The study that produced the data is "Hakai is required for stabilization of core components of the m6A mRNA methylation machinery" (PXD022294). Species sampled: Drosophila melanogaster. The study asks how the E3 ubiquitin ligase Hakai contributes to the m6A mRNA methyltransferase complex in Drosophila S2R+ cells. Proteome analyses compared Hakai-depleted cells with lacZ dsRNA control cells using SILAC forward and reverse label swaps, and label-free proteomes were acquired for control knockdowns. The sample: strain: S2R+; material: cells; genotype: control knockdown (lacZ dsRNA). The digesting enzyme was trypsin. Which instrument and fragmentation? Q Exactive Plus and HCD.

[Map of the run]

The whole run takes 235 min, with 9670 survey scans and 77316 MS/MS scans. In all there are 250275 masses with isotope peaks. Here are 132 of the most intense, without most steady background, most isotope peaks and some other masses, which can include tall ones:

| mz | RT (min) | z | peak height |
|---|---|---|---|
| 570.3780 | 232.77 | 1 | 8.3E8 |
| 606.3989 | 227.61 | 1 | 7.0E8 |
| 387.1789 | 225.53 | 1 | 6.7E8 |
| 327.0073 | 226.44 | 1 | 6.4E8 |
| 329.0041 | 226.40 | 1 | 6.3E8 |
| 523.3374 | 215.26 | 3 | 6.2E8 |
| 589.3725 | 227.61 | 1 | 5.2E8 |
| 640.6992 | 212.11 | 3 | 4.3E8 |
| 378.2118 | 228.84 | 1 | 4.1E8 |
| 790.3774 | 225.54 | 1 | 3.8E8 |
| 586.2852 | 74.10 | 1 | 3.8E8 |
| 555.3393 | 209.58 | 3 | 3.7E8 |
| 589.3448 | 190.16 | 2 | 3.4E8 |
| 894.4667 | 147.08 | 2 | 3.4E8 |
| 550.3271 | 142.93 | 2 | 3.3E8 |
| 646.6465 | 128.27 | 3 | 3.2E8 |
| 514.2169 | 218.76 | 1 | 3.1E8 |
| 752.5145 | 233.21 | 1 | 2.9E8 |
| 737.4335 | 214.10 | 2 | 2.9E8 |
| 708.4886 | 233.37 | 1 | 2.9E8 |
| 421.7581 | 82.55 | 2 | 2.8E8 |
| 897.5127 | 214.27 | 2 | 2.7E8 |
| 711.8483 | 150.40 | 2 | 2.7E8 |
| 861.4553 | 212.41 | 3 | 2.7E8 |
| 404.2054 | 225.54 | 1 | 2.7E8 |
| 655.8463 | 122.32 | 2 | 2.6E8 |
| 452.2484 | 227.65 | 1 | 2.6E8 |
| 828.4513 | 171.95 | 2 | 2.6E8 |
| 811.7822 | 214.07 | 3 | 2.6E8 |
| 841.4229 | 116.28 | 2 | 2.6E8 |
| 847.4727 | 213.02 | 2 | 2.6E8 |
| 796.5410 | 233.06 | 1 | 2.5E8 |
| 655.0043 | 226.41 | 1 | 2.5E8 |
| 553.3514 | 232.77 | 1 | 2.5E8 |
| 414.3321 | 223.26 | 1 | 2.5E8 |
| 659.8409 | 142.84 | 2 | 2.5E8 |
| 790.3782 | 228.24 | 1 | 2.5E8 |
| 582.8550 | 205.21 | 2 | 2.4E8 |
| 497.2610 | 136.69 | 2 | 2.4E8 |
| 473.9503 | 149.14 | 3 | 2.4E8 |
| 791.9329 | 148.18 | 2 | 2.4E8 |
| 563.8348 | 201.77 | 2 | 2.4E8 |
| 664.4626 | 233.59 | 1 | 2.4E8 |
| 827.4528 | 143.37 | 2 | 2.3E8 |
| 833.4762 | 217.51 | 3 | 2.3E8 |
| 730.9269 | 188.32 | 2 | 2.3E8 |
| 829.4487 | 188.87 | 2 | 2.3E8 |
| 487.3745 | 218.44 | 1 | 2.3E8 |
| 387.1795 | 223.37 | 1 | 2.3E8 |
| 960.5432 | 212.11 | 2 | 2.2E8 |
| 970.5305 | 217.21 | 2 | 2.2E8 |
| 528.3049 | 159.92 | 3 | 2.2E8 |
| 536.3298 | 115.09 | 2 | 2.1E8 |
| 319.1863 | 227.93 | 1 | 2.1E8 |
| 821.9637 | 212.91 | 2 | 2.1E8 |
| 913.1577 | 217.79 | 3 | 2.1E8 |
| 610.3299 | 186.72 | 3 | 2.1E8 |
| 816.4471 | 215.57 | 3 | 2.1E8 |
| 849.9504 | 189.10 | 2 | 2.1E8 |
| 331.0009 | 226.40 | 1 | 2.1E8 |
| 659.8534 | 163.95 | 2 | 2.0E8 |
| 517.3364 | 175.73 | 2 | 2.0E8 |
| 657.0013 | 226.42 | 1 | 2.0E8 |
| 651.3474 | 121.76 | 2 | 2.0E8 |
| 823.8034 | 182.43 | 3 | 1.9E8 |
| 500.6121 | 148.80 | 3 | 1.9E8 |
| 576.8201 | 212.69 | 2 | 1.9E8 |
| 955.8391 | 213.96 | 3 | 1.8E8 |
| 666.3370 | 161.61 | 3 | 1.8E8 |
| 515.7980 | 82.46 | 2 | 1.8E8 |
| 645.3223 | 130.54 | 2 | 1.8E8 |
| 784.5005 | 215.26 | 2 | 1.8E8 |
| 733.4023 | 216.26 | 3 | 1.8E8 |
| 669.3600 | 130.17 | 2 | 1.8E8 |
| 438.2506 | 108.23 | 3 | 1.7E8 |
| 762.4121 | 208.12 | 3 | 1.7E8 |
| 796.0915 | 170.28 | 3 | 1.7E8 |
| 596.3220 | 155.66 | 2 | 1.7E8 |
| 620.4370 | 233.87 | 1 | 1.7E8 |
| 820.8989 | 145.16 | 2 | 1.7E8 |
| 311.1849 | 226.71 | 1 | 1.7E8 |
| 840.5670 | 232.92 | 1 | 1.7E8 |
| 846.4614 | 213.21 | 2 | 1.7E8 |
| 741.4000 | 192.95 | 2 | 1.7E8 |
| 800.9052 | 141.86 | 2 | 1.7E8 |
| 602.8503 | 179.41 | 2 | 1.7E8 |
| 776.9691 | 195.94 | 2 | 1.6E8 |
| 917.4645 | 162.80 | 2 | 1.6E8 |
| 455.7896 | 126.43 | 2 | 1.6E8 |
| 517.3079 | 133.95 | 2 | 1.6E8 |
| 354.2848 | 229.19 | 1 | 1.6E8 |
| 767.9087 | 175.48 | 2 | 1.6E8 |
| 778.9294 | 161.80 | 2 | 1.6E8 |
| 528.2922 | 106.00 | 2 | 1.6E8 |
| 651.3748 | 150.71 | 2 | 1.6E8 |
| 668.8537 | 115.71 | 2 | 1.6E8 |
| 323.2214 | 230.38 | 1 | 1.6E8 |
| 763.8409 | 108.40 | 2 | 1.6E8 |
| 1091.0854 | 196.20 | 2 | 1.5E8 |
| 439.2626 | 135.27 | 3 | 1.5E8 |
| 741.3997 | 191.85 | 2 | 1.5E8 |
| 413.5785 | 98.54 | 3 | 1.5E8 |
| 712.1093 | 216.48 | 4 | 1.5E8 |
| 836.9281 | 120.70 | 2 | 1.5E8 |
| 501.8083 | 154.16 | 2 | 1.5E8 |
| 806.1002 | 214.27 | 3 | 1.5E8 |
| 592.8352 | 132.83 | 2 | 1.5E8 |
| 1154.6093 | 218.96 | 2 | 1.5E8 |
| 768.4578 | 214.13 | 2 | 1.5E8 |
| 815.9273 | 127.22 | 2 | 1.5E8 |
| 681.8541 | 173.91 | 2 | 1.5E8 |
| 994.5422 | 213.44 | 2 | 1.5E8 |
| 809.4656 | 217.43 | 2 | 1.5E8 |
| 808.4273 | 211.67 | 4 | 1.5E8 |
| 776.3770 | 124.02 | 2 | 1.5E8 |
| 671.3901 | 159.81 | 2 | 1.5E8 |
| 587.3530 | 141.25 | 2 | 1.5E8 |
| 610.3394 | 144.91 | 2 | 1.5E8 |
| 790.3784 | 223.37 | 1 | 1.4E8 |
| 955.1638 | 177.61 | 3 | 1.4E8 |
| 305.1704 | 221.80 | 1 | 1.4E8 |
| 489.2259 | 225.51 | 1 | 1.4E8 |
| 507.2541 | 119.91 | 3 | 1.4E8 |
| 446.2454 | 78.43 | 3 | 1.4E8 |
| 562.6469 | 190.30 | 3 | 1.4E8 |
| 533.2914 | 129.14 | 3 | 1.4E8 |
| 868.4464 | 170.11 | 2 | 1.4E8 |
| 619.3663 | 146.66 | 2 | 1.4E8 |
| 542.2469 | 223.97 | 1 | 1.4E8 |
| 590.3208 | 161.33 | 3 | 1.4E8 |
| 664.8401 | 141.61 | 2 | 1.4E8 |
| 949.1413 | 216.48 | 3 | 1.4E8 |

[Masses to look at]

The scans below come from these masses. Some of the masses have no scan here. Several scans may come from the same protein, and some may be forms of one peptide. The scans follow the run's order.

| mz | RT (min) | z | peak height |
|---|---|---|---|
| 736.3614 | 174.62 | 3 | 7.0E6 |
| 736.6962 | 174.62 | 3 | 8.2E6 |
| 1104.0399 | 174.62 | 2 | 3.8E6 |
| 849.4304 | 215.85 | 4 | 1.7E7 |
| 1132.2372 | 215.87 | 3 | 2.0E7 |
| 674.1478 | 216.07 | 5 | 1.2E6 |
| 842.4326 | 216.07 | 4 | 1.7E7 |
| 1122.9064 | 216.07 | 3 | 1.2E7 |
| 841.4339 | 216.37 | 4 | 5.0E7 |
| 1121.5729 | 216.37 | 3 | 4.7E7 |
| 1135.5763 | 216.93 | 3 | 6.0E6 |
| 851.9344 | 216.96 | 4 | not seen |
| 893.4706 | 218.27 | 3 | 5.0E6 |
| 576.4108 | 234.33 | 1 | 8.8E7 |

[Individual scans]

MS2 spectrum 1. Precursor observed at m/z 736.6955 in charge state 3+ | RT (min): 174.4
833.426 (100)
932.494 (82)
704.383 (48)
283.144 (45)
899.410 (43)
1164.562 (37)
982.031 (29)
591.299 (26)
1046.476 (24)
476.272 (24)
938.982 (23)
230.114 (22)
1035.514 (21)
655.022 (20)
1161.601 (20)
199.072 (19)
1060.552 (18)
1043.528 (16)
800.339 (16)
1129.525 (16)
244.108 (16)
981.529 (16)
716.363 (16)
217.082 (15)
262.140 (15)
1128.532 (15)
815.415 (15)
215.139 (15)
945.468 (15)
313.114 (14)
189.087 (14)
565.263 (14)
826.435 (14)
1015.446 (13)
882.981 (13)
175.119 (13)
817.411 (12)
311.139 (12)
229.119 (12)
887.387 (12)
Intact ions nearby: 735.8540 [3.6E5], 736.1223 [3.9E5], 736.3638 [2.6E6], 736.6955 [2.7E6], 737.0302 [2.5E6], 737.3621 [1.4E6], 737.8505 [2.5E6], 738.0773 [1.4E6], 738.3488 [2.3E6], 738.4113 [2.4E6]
Proposed peptide: DTNPEKDVFTQVEIDTLDK as its M+1 isotope
ID confidence: 0.99
Protein: Hypoxia up-regulated protein 1 (Grp170, O46067)
Explained peaks:
ion	m/z
y7	833.43
y8	932.49
y6	704.38
b8	899.41
y5	591.30
b9	1046.48
y4	476.27
y16++	938.98
TQ internal	230.11
y10	1161.60
b2-H2O	199.07
y9	1060.55
y9-NH3	1043.53
b7	800.34
b10-H2O	1129.53
PEKDVF internal	716.36
b2	217.08
y2	262.14
y7-H2O	815.42
TL internal	215.14
b3-H2O	313.11
a2	189.09
b10-H2O++	565.26
VE internal	229.12

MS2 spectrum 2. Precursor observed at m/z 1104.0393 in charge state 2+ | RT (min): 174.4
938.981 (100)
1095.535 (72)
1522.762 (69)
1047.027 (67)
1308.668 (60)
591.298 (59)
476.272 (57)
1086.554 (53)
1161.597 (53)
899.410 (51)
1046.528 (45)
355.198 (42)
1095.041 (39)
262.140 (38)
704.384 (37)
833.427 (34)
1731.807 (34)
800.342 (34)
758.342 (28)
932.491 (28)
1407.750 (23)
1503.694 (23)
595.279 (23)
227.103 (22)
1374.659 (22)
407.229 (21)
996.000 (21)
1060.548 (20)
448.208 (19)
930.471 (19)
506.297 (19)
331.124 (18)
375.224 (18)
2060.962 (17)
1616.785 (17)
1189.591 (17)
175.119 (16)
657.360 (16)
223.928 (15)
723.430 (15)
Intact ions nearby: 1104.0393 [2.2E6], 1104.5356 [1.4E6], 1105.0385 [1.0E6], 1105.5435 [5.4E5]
Proposed peptide: DTNPEKDVFTQVEIDTLDK
ID confidence: 0.99
Protein: Hypoxia up-regulated protein 1 (Grp170, O46067)
Explained peaks:
ion	m/z
y16++	938.98
p-NH3++	1095.54
y13	1522.76
y18++ 13C	1047.03
y11	1308.67
y5	591.30
y4	476.27
y10	1161.60
b8	899.41
y18++	1046.53
PEK internal	355.20
p-H2O++	1095.04
y2	262.14
y6	704.38
y7	833.43
b15	1731.81
b7	800.34
y8	932.49
y12	1407.75
b13	1503.69
PE internal	227.10
b12	1374.66
y17++	996.00
y9	1060.55
y16-NH3++	930.47
b3	331.12
y3	375.22
b18	2060.96
b14	1616.79

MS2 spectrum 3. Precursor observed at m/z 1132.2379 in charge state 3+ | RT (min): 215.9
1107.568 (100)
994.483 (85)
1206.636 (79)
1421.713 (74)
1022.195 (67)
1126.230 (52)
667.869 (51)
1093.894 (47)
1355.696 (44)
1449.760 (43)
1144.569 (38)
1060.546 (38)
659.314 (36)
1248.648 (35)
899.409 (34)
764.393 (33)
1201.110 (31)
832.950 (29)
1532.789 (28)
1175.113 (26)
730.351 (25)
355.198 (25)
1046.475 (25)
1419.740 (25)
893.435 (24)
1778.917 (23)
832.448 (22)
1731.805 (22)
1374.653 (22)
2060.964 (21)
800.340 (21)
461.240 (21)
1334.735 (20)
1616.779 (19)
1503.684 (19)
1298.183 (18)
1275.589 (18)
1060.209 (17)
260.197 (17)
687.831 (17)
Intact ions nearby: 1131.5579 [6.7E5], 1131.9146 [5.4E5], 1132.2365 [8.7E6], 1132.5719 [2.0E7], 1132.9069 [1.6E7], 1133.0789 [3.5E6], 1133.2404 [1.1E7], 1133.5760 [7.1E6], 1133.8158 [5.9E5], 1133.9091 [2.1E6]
Compared with scan 2, this peptide measures about 1187.63 Da heavier. Shared peaks include scan 2's b7, b8, b12, b13, b14, b15 and b18. Moved by the same mass, divided by the ion's charge: scan 2's y2 to 1449.76 (y12 here), y5 to 1778.92 (y15 here), y16++ to 1532.79 (y26++ here).
Proposed peptide: DTNPEKDVFTQVEIDTLDKVITETNAW[Dioxidation]LK
ID confidence: 0.85
Protein: Hypoxia up-regulated protein 1 (Grp170, O46067)
Explained peaks:
ion	m/z
y9	1107.57
y8	994.48
y10	1206.64
y26+++	1022.20
p-H2O+++	1126.23
y11++	667.87
y28+++	1093.89
y23++	1355.70
y12	1449.76
b20++	1144.57
y27+++ 13C	1060.55
y21++	1248.65
b8	899.41
y6	764.39
b21++	1201.11
y14++ 13C	832.95
y26++	1532.79
y20++	1175.11
PEK internal	355.20
b9	1046.48
y24++	1419.74
y7	893.44
y15	1778.92
y14++	832.45
b15	1731.81
b12	1374.65
b18	2060.96
b7	800.34
y3-NH3	461.24
y11	1334.74
b14	1616.78
b13	1503.68
y22++	1298.18
b11	1275.59
y27+++	1060.21
y2	260.20
b12++	687.83

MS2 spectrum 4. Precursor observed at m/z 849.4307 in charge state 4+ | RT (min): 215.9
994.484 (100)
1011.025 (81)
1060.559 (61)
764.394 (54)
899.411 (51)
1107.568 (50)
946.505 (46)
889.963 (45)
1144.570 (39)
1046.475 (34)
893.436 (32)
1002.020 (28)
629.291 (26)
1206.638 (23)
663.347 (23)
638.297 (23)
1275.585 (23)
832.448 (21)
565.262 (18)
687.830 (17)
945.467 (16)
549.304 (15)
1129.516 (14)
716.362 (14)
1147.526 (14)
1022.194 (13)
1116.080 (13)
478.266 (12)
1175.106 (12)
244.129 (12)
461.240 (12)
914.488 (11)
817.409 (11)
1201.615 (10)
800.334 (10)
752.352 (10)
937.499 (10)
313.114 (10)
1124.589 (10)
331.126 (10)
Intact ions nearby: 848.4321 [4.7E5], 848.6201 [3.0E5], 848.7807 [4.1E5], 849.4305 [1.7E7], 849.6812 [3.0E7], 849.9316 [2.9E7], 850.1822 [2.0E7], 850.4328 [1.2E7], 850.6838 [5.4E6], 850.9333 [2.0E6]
The same neutral mass as scan 3, at another charge and at about the same time. Shared peaks include scan 3's y6, y7, y8, y9, y10, y14++, y20++ and y26+++.
Proposed peptide: DTNPEKDVFTQVEIDTLDKVITETNAW[Dioxidation]LK
ID confidence: 0.90
Protein: Hypoxia up-regulated protein 1 (Grp170, O46067)
Explained peaks:
ion	m/z
y8	994.48
y17++	1011.03
y18++	1060.56
y6	764.39
b8	899.41
y9	1107.57
y16++	946.51
y15++	889.96
b20++	1144.57
b9	1046.48
y7	893.44
y17-H2O++	1002.02
b11-H2O++	629.29
y10	1206.64
y5	663.35
b11++	638.30
b11	1275.59
y14++	832.45
b10-H2O++	565.26
b12++	687.83
y4	549.30
b10-H2O	1129.52
PEKDVF internal	716.36
b10	1147.53
y26+++	1022.19
y19-NH3++	1116.08
y3	478.27
y20++	1175.11
KD internal	244.13
y3-NH3	461.24
b13++	752.35
y16-H2O++	937.50
b3-H2O	313.11
y19++	1124.59
b3	331.13

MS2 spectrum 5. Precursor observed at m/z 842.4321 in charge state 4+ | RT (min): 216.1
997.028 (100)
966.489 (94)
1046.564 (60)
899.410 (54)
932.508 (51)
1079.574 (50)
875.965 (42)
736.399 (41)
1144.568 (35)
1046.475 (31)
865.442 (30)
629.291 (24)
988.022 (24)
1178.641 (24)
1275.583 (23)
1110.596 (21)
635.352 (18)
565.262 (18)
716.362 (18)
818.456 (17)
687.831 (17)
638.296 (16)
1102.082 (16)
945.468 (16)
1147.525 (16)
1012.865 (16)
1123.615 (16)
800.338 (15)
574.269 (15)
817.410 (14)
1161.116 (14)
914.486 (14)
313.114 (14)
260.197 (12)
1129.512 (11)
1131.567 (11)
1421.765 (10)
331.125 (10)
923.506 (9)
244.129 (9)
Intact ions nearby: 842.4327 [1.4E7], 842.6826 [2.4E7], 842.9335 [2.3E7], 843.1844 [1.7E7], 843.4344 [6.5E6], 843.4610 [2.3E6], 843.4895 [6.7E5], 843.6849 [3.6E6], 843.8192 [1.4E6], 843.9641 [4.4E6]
Relative to scan 3, this peptide measures about 27.99 Da lighter. Shared peaks include that scan's b7, b8, b9, b11, b12++, b20++ and y2. Moved by the same mass: that scan's y6 to 736.40, y7 to 865.44, y8 to 966.49, y9 to 1079.57, y10 to 1178.64.
Proposed peptide: DTNPEKDVFTQVEIDTLDKVITETNAW[Trp->Kynurenin]LK
ID confidence: 0.85
Protein: Hypoxia up-regulated protein 1 (Grp170, O46067)
Explained peaks:
ion	m/z
y17++	997.03
y8	966.49
y18++	1046.56
b8	899.41
y16++	932.51
y9	1079.57
y15++	875.97
y6	736.40
b20++	1144.57
b9	1046.48
y7	865.44
b11-H2O++	629.29
y17-H2O++	988.02
y10	1178.64
b11	1275.58
y19++	1110.60
y5	635.35
b10-H2O++	565.26
PEKDVF internal	716.36
y14++	818.46
b12++	687.83
b11++	638.30
y19-NH3++	1102.08
b10	1147.53
y26+++	1012.87
b7	800.34
b10++	574.27
y20++	1161.12
b3-H2O	313.11
y2	260.20
b10-H2O	1129.51
y12	1421.77
b3	331.13
y16-H2O++	923.51
KD internal	244.13

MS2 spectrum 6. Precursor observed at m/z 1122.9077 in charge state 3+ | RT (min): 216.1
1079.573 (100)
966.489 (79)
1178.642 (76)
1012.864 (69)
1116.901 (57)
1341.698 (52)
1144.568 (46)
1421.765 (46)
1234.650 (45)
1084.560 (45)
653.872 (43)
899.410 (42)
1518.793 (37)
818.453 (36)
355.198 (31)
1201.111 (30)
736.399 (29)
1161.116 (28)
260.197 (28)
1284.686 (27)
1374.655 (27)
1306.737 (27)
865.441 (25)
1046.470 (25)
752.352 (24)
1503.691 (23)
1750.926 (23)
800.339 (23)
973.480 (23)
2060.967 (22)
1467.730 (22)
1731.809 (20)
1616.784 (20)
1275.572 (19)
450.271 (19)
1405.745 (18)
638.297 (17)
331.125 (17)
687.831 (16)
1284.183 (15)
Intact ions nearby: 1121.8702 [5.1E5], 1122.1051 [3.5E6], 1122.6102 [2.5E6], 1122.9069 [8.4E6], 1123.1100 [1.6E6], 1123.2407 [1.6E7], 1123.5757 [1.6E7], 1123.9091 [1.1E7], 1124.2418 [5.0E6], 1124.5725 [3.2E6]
Same neutral mass as scan 5, in a different charge state and at about the same time. Recurring here: scan 5's y7, y8, y9, y10, y12, y14++, y20++ and y26+++.
Proposed peptide: DTNPEKDVFTQVEIDTLDKVITETNAW[Trp->Kynurenin]LK
ID confidence: 0.90
Protein: Hypoxia up-regulated protein 1 (Grp170, O46067)
Explained peaks:
ion	m/z
y9	1079.57
y8	966.49
y10	1178.64
y26+++	1012.86
p-H2O+++	1116.90
y23++	1341.70
b20++	1144.57
y12	1421.77
y21++	1234.65
y28+++	1084.56
y11++	653.87
b8	899.41
y26++	1518.79
y14++	818.45
PEK internal	355.20
b21++	1201.11
y6	736.40
y20++	1161.12
y2	260.20
y22++ 13C	1284.69
b12	1374.66
y11	1306.74
y7	865.44
b9	1046.47
b13++	752.35
b13	1503.69
y15	1750.93
b7	800.34
b17++	973.48
b18	2060.97
b15	1731.81
b14	1616.78
y3	450.27
y24++	1405.75
b11++	638.30
b3	331.13
b12++	687.83
y22++	1284.18

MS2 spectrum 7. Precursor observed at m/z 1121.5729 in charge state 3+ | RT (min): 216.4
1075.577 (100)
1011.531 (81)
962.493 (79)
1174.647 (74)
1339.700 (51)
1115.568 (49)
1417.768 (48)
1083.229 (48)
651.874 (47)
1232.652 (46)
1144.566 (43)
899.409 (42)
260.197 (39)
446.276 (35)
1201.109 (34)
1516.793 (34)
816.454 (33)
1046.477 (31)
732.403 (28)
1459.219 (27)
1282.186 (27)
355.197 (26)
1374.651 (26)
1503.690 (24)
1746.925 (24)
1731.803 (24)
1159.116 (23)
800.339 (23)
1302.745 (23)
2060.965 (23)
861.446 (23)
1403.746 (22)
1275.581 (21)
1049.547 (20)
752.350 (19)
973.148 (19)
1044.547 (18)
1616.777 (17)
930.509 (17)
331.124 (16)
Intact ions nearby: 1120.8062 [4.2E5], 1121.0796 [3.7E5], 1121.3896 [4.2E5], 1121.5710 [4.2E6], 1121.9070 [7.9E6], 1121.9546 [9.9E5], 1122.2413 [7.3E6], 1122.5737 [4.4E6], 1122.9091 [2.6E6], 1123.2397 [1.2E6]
Relative to scan 5, this peptide measures about 4.00 Da lighter. Recurring here: that scan's b3, b7, b8, b9, b11, b20++ and y2. Shifted by that mass: that scan's y6 to 732.40, y7 to 861.45, y8 to 962.49, y9 to 1075.58, y10 to 1174.65.
Proposed peptide: DTNPEKDVFTQVEIDTLDKVITETNAWLK
ID confidence: 0.99
Protein: Hypoxia up-regulated protein 1 (Grp170, O46067)
Explained peaks:
ion	m/z
y9	1075.58
y26+++	1011.53
y8	962.49
y10	1174.65
y23++	1339.70
p-H2O+++	1115.57
y12	1417.77
y28+++	1083.23
y11++	651.87
y21++	1232.65
b20++	1144.57
b8	899.41
y2	260.20
y3	446.28
b21++	1201.11
y26++	1516.79
y14++	816.45
b9	1046.48
y6	732.40
b26++	1459.22
y22++	1282.19
PEK internal	355.20
b12	1374.65
b13	1503.69
y15	1746.93
b15	1731.80
y20++	1159.12
b7	800.34
y11	1302.75
b18	2060.97
y7	861.45
y24++	1403.75
b11	1275.58
y27+++	1049.55
b13++	752.35
b14	1616.78
y16++	930.51
b3	331.12

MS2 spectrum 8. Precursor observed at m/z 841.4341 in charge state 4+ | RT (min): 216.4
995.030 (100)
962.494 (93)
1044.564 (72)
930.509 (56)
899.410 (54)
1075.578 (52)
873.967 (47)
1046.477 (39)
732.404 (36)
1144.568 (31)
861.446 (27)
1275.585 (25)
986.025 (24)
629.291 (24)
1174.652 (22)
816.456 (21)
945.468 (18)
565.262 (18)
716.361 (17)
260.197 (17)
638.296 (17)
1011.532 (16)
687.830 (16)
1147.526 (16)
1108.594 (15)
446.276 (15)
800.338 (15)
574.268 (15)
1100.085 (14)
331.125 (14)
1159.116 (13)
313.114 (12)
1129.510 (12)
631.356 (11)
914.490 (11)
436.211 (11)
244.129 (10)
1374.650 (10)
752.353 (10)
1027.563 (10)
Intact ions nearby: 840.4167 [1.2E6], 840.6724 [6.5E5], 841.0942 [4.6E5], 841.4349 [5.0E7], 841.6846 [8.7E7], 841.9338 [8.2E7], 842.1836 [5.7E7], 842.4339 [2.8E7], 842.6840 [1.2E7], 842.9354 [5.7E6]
The same neutral mass as scan 7, at another charge and at about the same time. Recurring here: that scan's y7, y8, y9, y10, y14++, y16++, y20++ and y26+++.
Proposed peptide: DTNPEKDVFTQVEIDTLDKVITETNAWLK
ID confidence: 0.99
Protein: Hypoxia up-regulated protein 1 (Grp170, O46067)
Explained peaks:
ion	m/z
y17++	995.03
y8	962.49
y18++	1044.56
y16++	930.51
b8	899.41
y9	1075.58
y15++	873.97
b9	1046.48
y6	732.40
b20++	1144.57
y7	861.45
b11	1275.59
y17-H2O++	986.03
b11-H2O++	629.29
y10	1174.65
y14++	816.46
y8-NH3	945.47
b10-H2O++	565.26
PEKDVF internal	716.36
y2	260.20
b11++	638.30
y26+++	1011.53
b12++	687.83
b10	1147.53
y19++	1108.59
y3	446.28
b7	800.34
b10++	574.27
y19-NH3++	1100.09
b3	331.13
y20++	1159.12
b3-H2O	313.11
b10-H2O	1129.51
y5	631.36
KD internal	244.13
b12	1374.65
b13++	752.35

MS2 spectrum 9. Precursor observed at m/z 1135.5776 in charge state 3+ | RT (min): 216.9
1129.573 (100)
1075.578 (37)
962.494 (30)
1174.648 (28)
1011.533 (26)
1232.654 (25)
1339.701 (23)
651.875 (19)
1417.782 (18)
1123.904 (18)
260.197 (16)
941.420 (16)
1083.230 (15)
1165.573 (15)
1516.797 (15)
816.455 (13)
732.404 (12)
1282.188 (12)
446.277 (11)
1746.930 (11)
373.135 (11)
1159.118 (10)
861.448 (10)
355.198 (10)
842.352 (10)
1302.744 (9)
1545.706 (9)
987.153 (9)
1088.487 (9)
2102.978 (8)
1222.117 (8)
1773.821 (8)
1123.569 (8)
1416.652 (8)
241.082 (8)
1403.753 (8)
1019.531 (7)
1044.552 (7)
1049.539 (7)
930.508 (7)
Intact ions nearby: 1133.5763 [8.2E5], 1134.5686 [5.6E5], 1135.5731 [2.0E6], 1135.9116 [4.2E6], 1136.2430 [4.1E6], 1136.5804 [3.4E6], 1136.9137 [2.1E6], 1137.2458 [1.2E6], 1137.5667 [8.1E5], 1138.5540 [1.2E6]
Relative to scan 8, the neutral mass is about 42.00 Da heavier. Shared peaks include that scan's y7, y8, y9, y10, y14++, y16++, y20++ and y26+++. Moved by the same mass, divided by the ion's charge: that scan's b3 to 373.14, b7 to 842.35, b8 to 941.42, b9 to 1088.49, b20++ to 1165.57.
Proposed peptide: [Acetyl]-DTNPEKDVFTQVEIDTLDKVITETNAWLK
ID confidence: 0.80
Protein: Hypoxia up-regulated protein 1 (Grp170, O46067), if the peptide is right
Explained peaks:
ion	m/z
p-H2O+++	1129.57
y9	1075.58
y8	962.49
y10	1174.65
y26+++	1011.53
y21++	1232.65
y23++	1339.70
y11++	651.88
y12	1417.78
y2	260.20
b8	941.42
y28+++	1083.23
b20++	1165.57
y26++	1516.80
y14++	816.46
y6	732.40
y22++	1282.19
y3	446.28
y15	1746.93
b3	373.14
y20++	1159.12
y7	861.45
PEK internal	355.20
b7	842.35
y11	1302.74
b13	1545.71
b9	1088.49
b18	2102.98
b21++	1222.12
b15	1773.82
b2-H2O	241.08
y24++	1403.75
y16++	930.51

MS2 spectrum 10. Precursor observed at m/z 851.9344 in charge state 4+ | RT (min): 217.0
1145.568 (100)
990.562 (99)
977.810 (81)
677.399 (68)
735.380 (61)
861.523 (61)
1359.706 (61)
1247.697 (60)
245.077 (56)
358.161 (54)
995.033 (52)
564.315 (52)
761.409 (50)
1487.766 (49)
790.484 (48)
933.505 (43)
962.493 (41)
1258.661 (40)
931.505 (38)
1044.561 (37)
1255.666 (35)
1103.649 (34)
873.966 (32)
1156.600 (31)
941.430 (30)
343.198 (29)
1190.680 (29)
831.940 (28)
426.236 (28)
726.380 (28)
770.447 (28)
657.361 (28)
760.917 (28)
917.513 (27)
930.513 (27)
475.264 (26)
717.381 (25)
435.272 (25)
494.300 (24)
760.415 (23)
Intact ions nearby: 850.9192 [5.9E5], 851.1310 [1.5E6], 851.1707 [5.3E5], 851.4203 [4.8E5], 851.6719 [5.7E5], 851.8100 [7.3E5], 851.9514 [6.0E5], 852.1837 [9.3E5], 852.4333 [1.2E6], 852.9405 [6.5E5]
Proposed peptide: [Acetyl]-DTNPEKDVFTQVEIDTLDKVITETNAWLK
ID confidence: 0.20
Other candidates: DTNPEK[Acetyl]DVFTQVEIDTLDKVITETNAWLK (0.05)
The doubt is over which residue is modified.
Protein: Hypoxia up-regulated protein 1 (Grp170, O46067), if the peptide is right
Explained peaks for the first candidate:
ion	m/z
y17++	995.03
y8	962.49
y18++	1044.56
y15++	873.97
b8	941.43
y16++	930.51

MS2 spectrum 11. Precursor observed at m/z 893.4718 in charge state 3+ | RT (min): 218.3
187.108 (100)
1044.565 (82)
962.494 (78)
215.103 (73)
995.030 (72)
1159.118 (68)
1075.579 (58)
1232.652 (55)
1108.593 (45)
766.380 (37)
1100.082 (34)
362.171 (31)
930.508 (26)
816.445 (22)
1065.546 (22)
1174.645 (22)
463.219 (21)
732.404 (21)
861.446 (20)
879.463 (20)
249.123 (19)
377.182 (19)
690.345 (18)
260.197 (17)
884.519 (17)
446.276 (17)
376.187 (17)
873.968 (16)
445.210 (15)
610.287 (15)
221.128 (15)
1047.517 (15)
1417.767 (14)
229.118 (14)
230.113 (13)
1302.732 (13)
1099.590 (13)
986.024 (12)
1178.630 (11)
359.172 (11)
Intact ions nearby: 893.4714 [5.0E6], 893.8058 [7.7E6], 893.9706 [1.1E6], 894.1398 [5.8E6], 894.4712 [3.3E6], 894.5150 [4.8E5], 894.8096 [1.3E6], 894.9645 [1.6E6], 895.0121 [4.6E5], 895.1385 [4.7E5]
Against scan 7, this peptide measures about 684.30 Da lighter. Shared peaks include that scan's y8, y9, y10, y11, y12, y16++, y20++ and y21++. Shifted by that mass: that scan's b8 to 215.10 (b2 here), b9 to 362.17 (b3 here), b12 to 690.35 (b6 here).
Proposed peptide: DVFTQVEIDTLDKVITETNAWLK
ID confidence: 0.99
Protein: Hypoxia up-regulated protein 1 (Grp170, O46067)
Explained peaks:
ion	m/z
a2	187.11
y18++	1044.57
y8	962.49
b2	215.10
y17++	995.03
y20++	1159.12
y9	1075.58
y21++	1232.65
y19++	1108.59
y19-NH3++	1100.08
b3	362.17
y16++	930.51
y10	1174.65
b4	463.22
y6	732.40
y7	861.45
FT internal	249.12
FTQ internal	377.18
b6	690.35
y2	260.20
y3	446.28
y15++	873.97
b4-H2O	445.21
FT-CO internal	221.13
y12	1417.77
VE internal	229.12
TQ internal	230.11
y11	1302.73
y19-H2O++	1099.59
y17-H2O++	986.02
FTQ-H2O internal	359.17

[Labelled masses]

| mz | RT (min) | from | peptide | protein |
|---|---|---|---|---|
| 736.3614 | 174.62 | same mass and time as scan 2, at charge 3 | DTNPEKDVFTQVEIDTLDK | Grp170 |
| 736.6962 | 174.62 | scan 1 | DTNPEKDVFTQVEIDTLDK as its M+1 isotope | Grp170 |
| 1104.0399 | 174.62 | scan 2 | DTNPEKDVFTQVEIDTLDK | Grp170 |
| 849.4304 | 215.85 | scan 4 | DTNPEKDVFTQVEIDTLDKVITETNAW[Dioxidation]LK | Grp170 |
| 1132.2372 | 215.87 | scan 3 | DTNPEKDVFTQVEIDTLDKVITETNAW[Dioxidation]LK | Grp170 |
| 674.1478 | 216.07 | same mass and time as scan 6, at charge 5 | DTNPEKDVFTQVEIDTLDKVITETNAW[Trp->Kynurenin]LK | Grp170 |
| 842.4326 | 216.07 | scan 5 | DTNPEKDVFTQVEIDTLDKVITETNAW[Trp->Kynurenin]LK | Grp170 |
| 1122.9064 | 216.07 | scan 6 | DTNPEKDVFTQVEIDTLDKVITETNAW[Trp->Kynurenin]LK | Grp170 |
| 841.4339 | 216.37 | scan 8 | DTNPEKDVFTQVEIDTLDKVITETNAWLK | Grp170 |
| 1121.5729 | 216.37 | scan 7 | DTNPEKDVFTQVEIDTLDKVITETNAWLK | Grp170 |
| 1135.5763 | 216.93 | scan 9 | [Acetyl]-DTNPEKDVFTQVEIDTLDKVITETNAWLK (uncertain) | Grp170, if the peptide is right |
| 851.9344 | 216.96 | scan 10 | [Acetyl]-DTNPEKDVFTQVEIDTLDKVITETNAWLK (only a guess) | Grp170, if the peptide is right |
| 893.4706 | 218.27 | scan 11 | DVFTQVEIDTLDKVITETNAWLK | Grp170 |
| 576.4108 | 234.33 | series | probably a PEG-type polymer or detergent, in a series 44.026 Da apart in neutral mass | - |

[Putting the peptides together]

- Scans 1, 2, 3, 4, 5, 6, 7, 8 and 11: 3 peptides of Hypoxia up-regulated protein 1 (Grp170, O46067). These scans cover residues 783-811 of its 923 residues. Scans 9 and 10 may belong here too.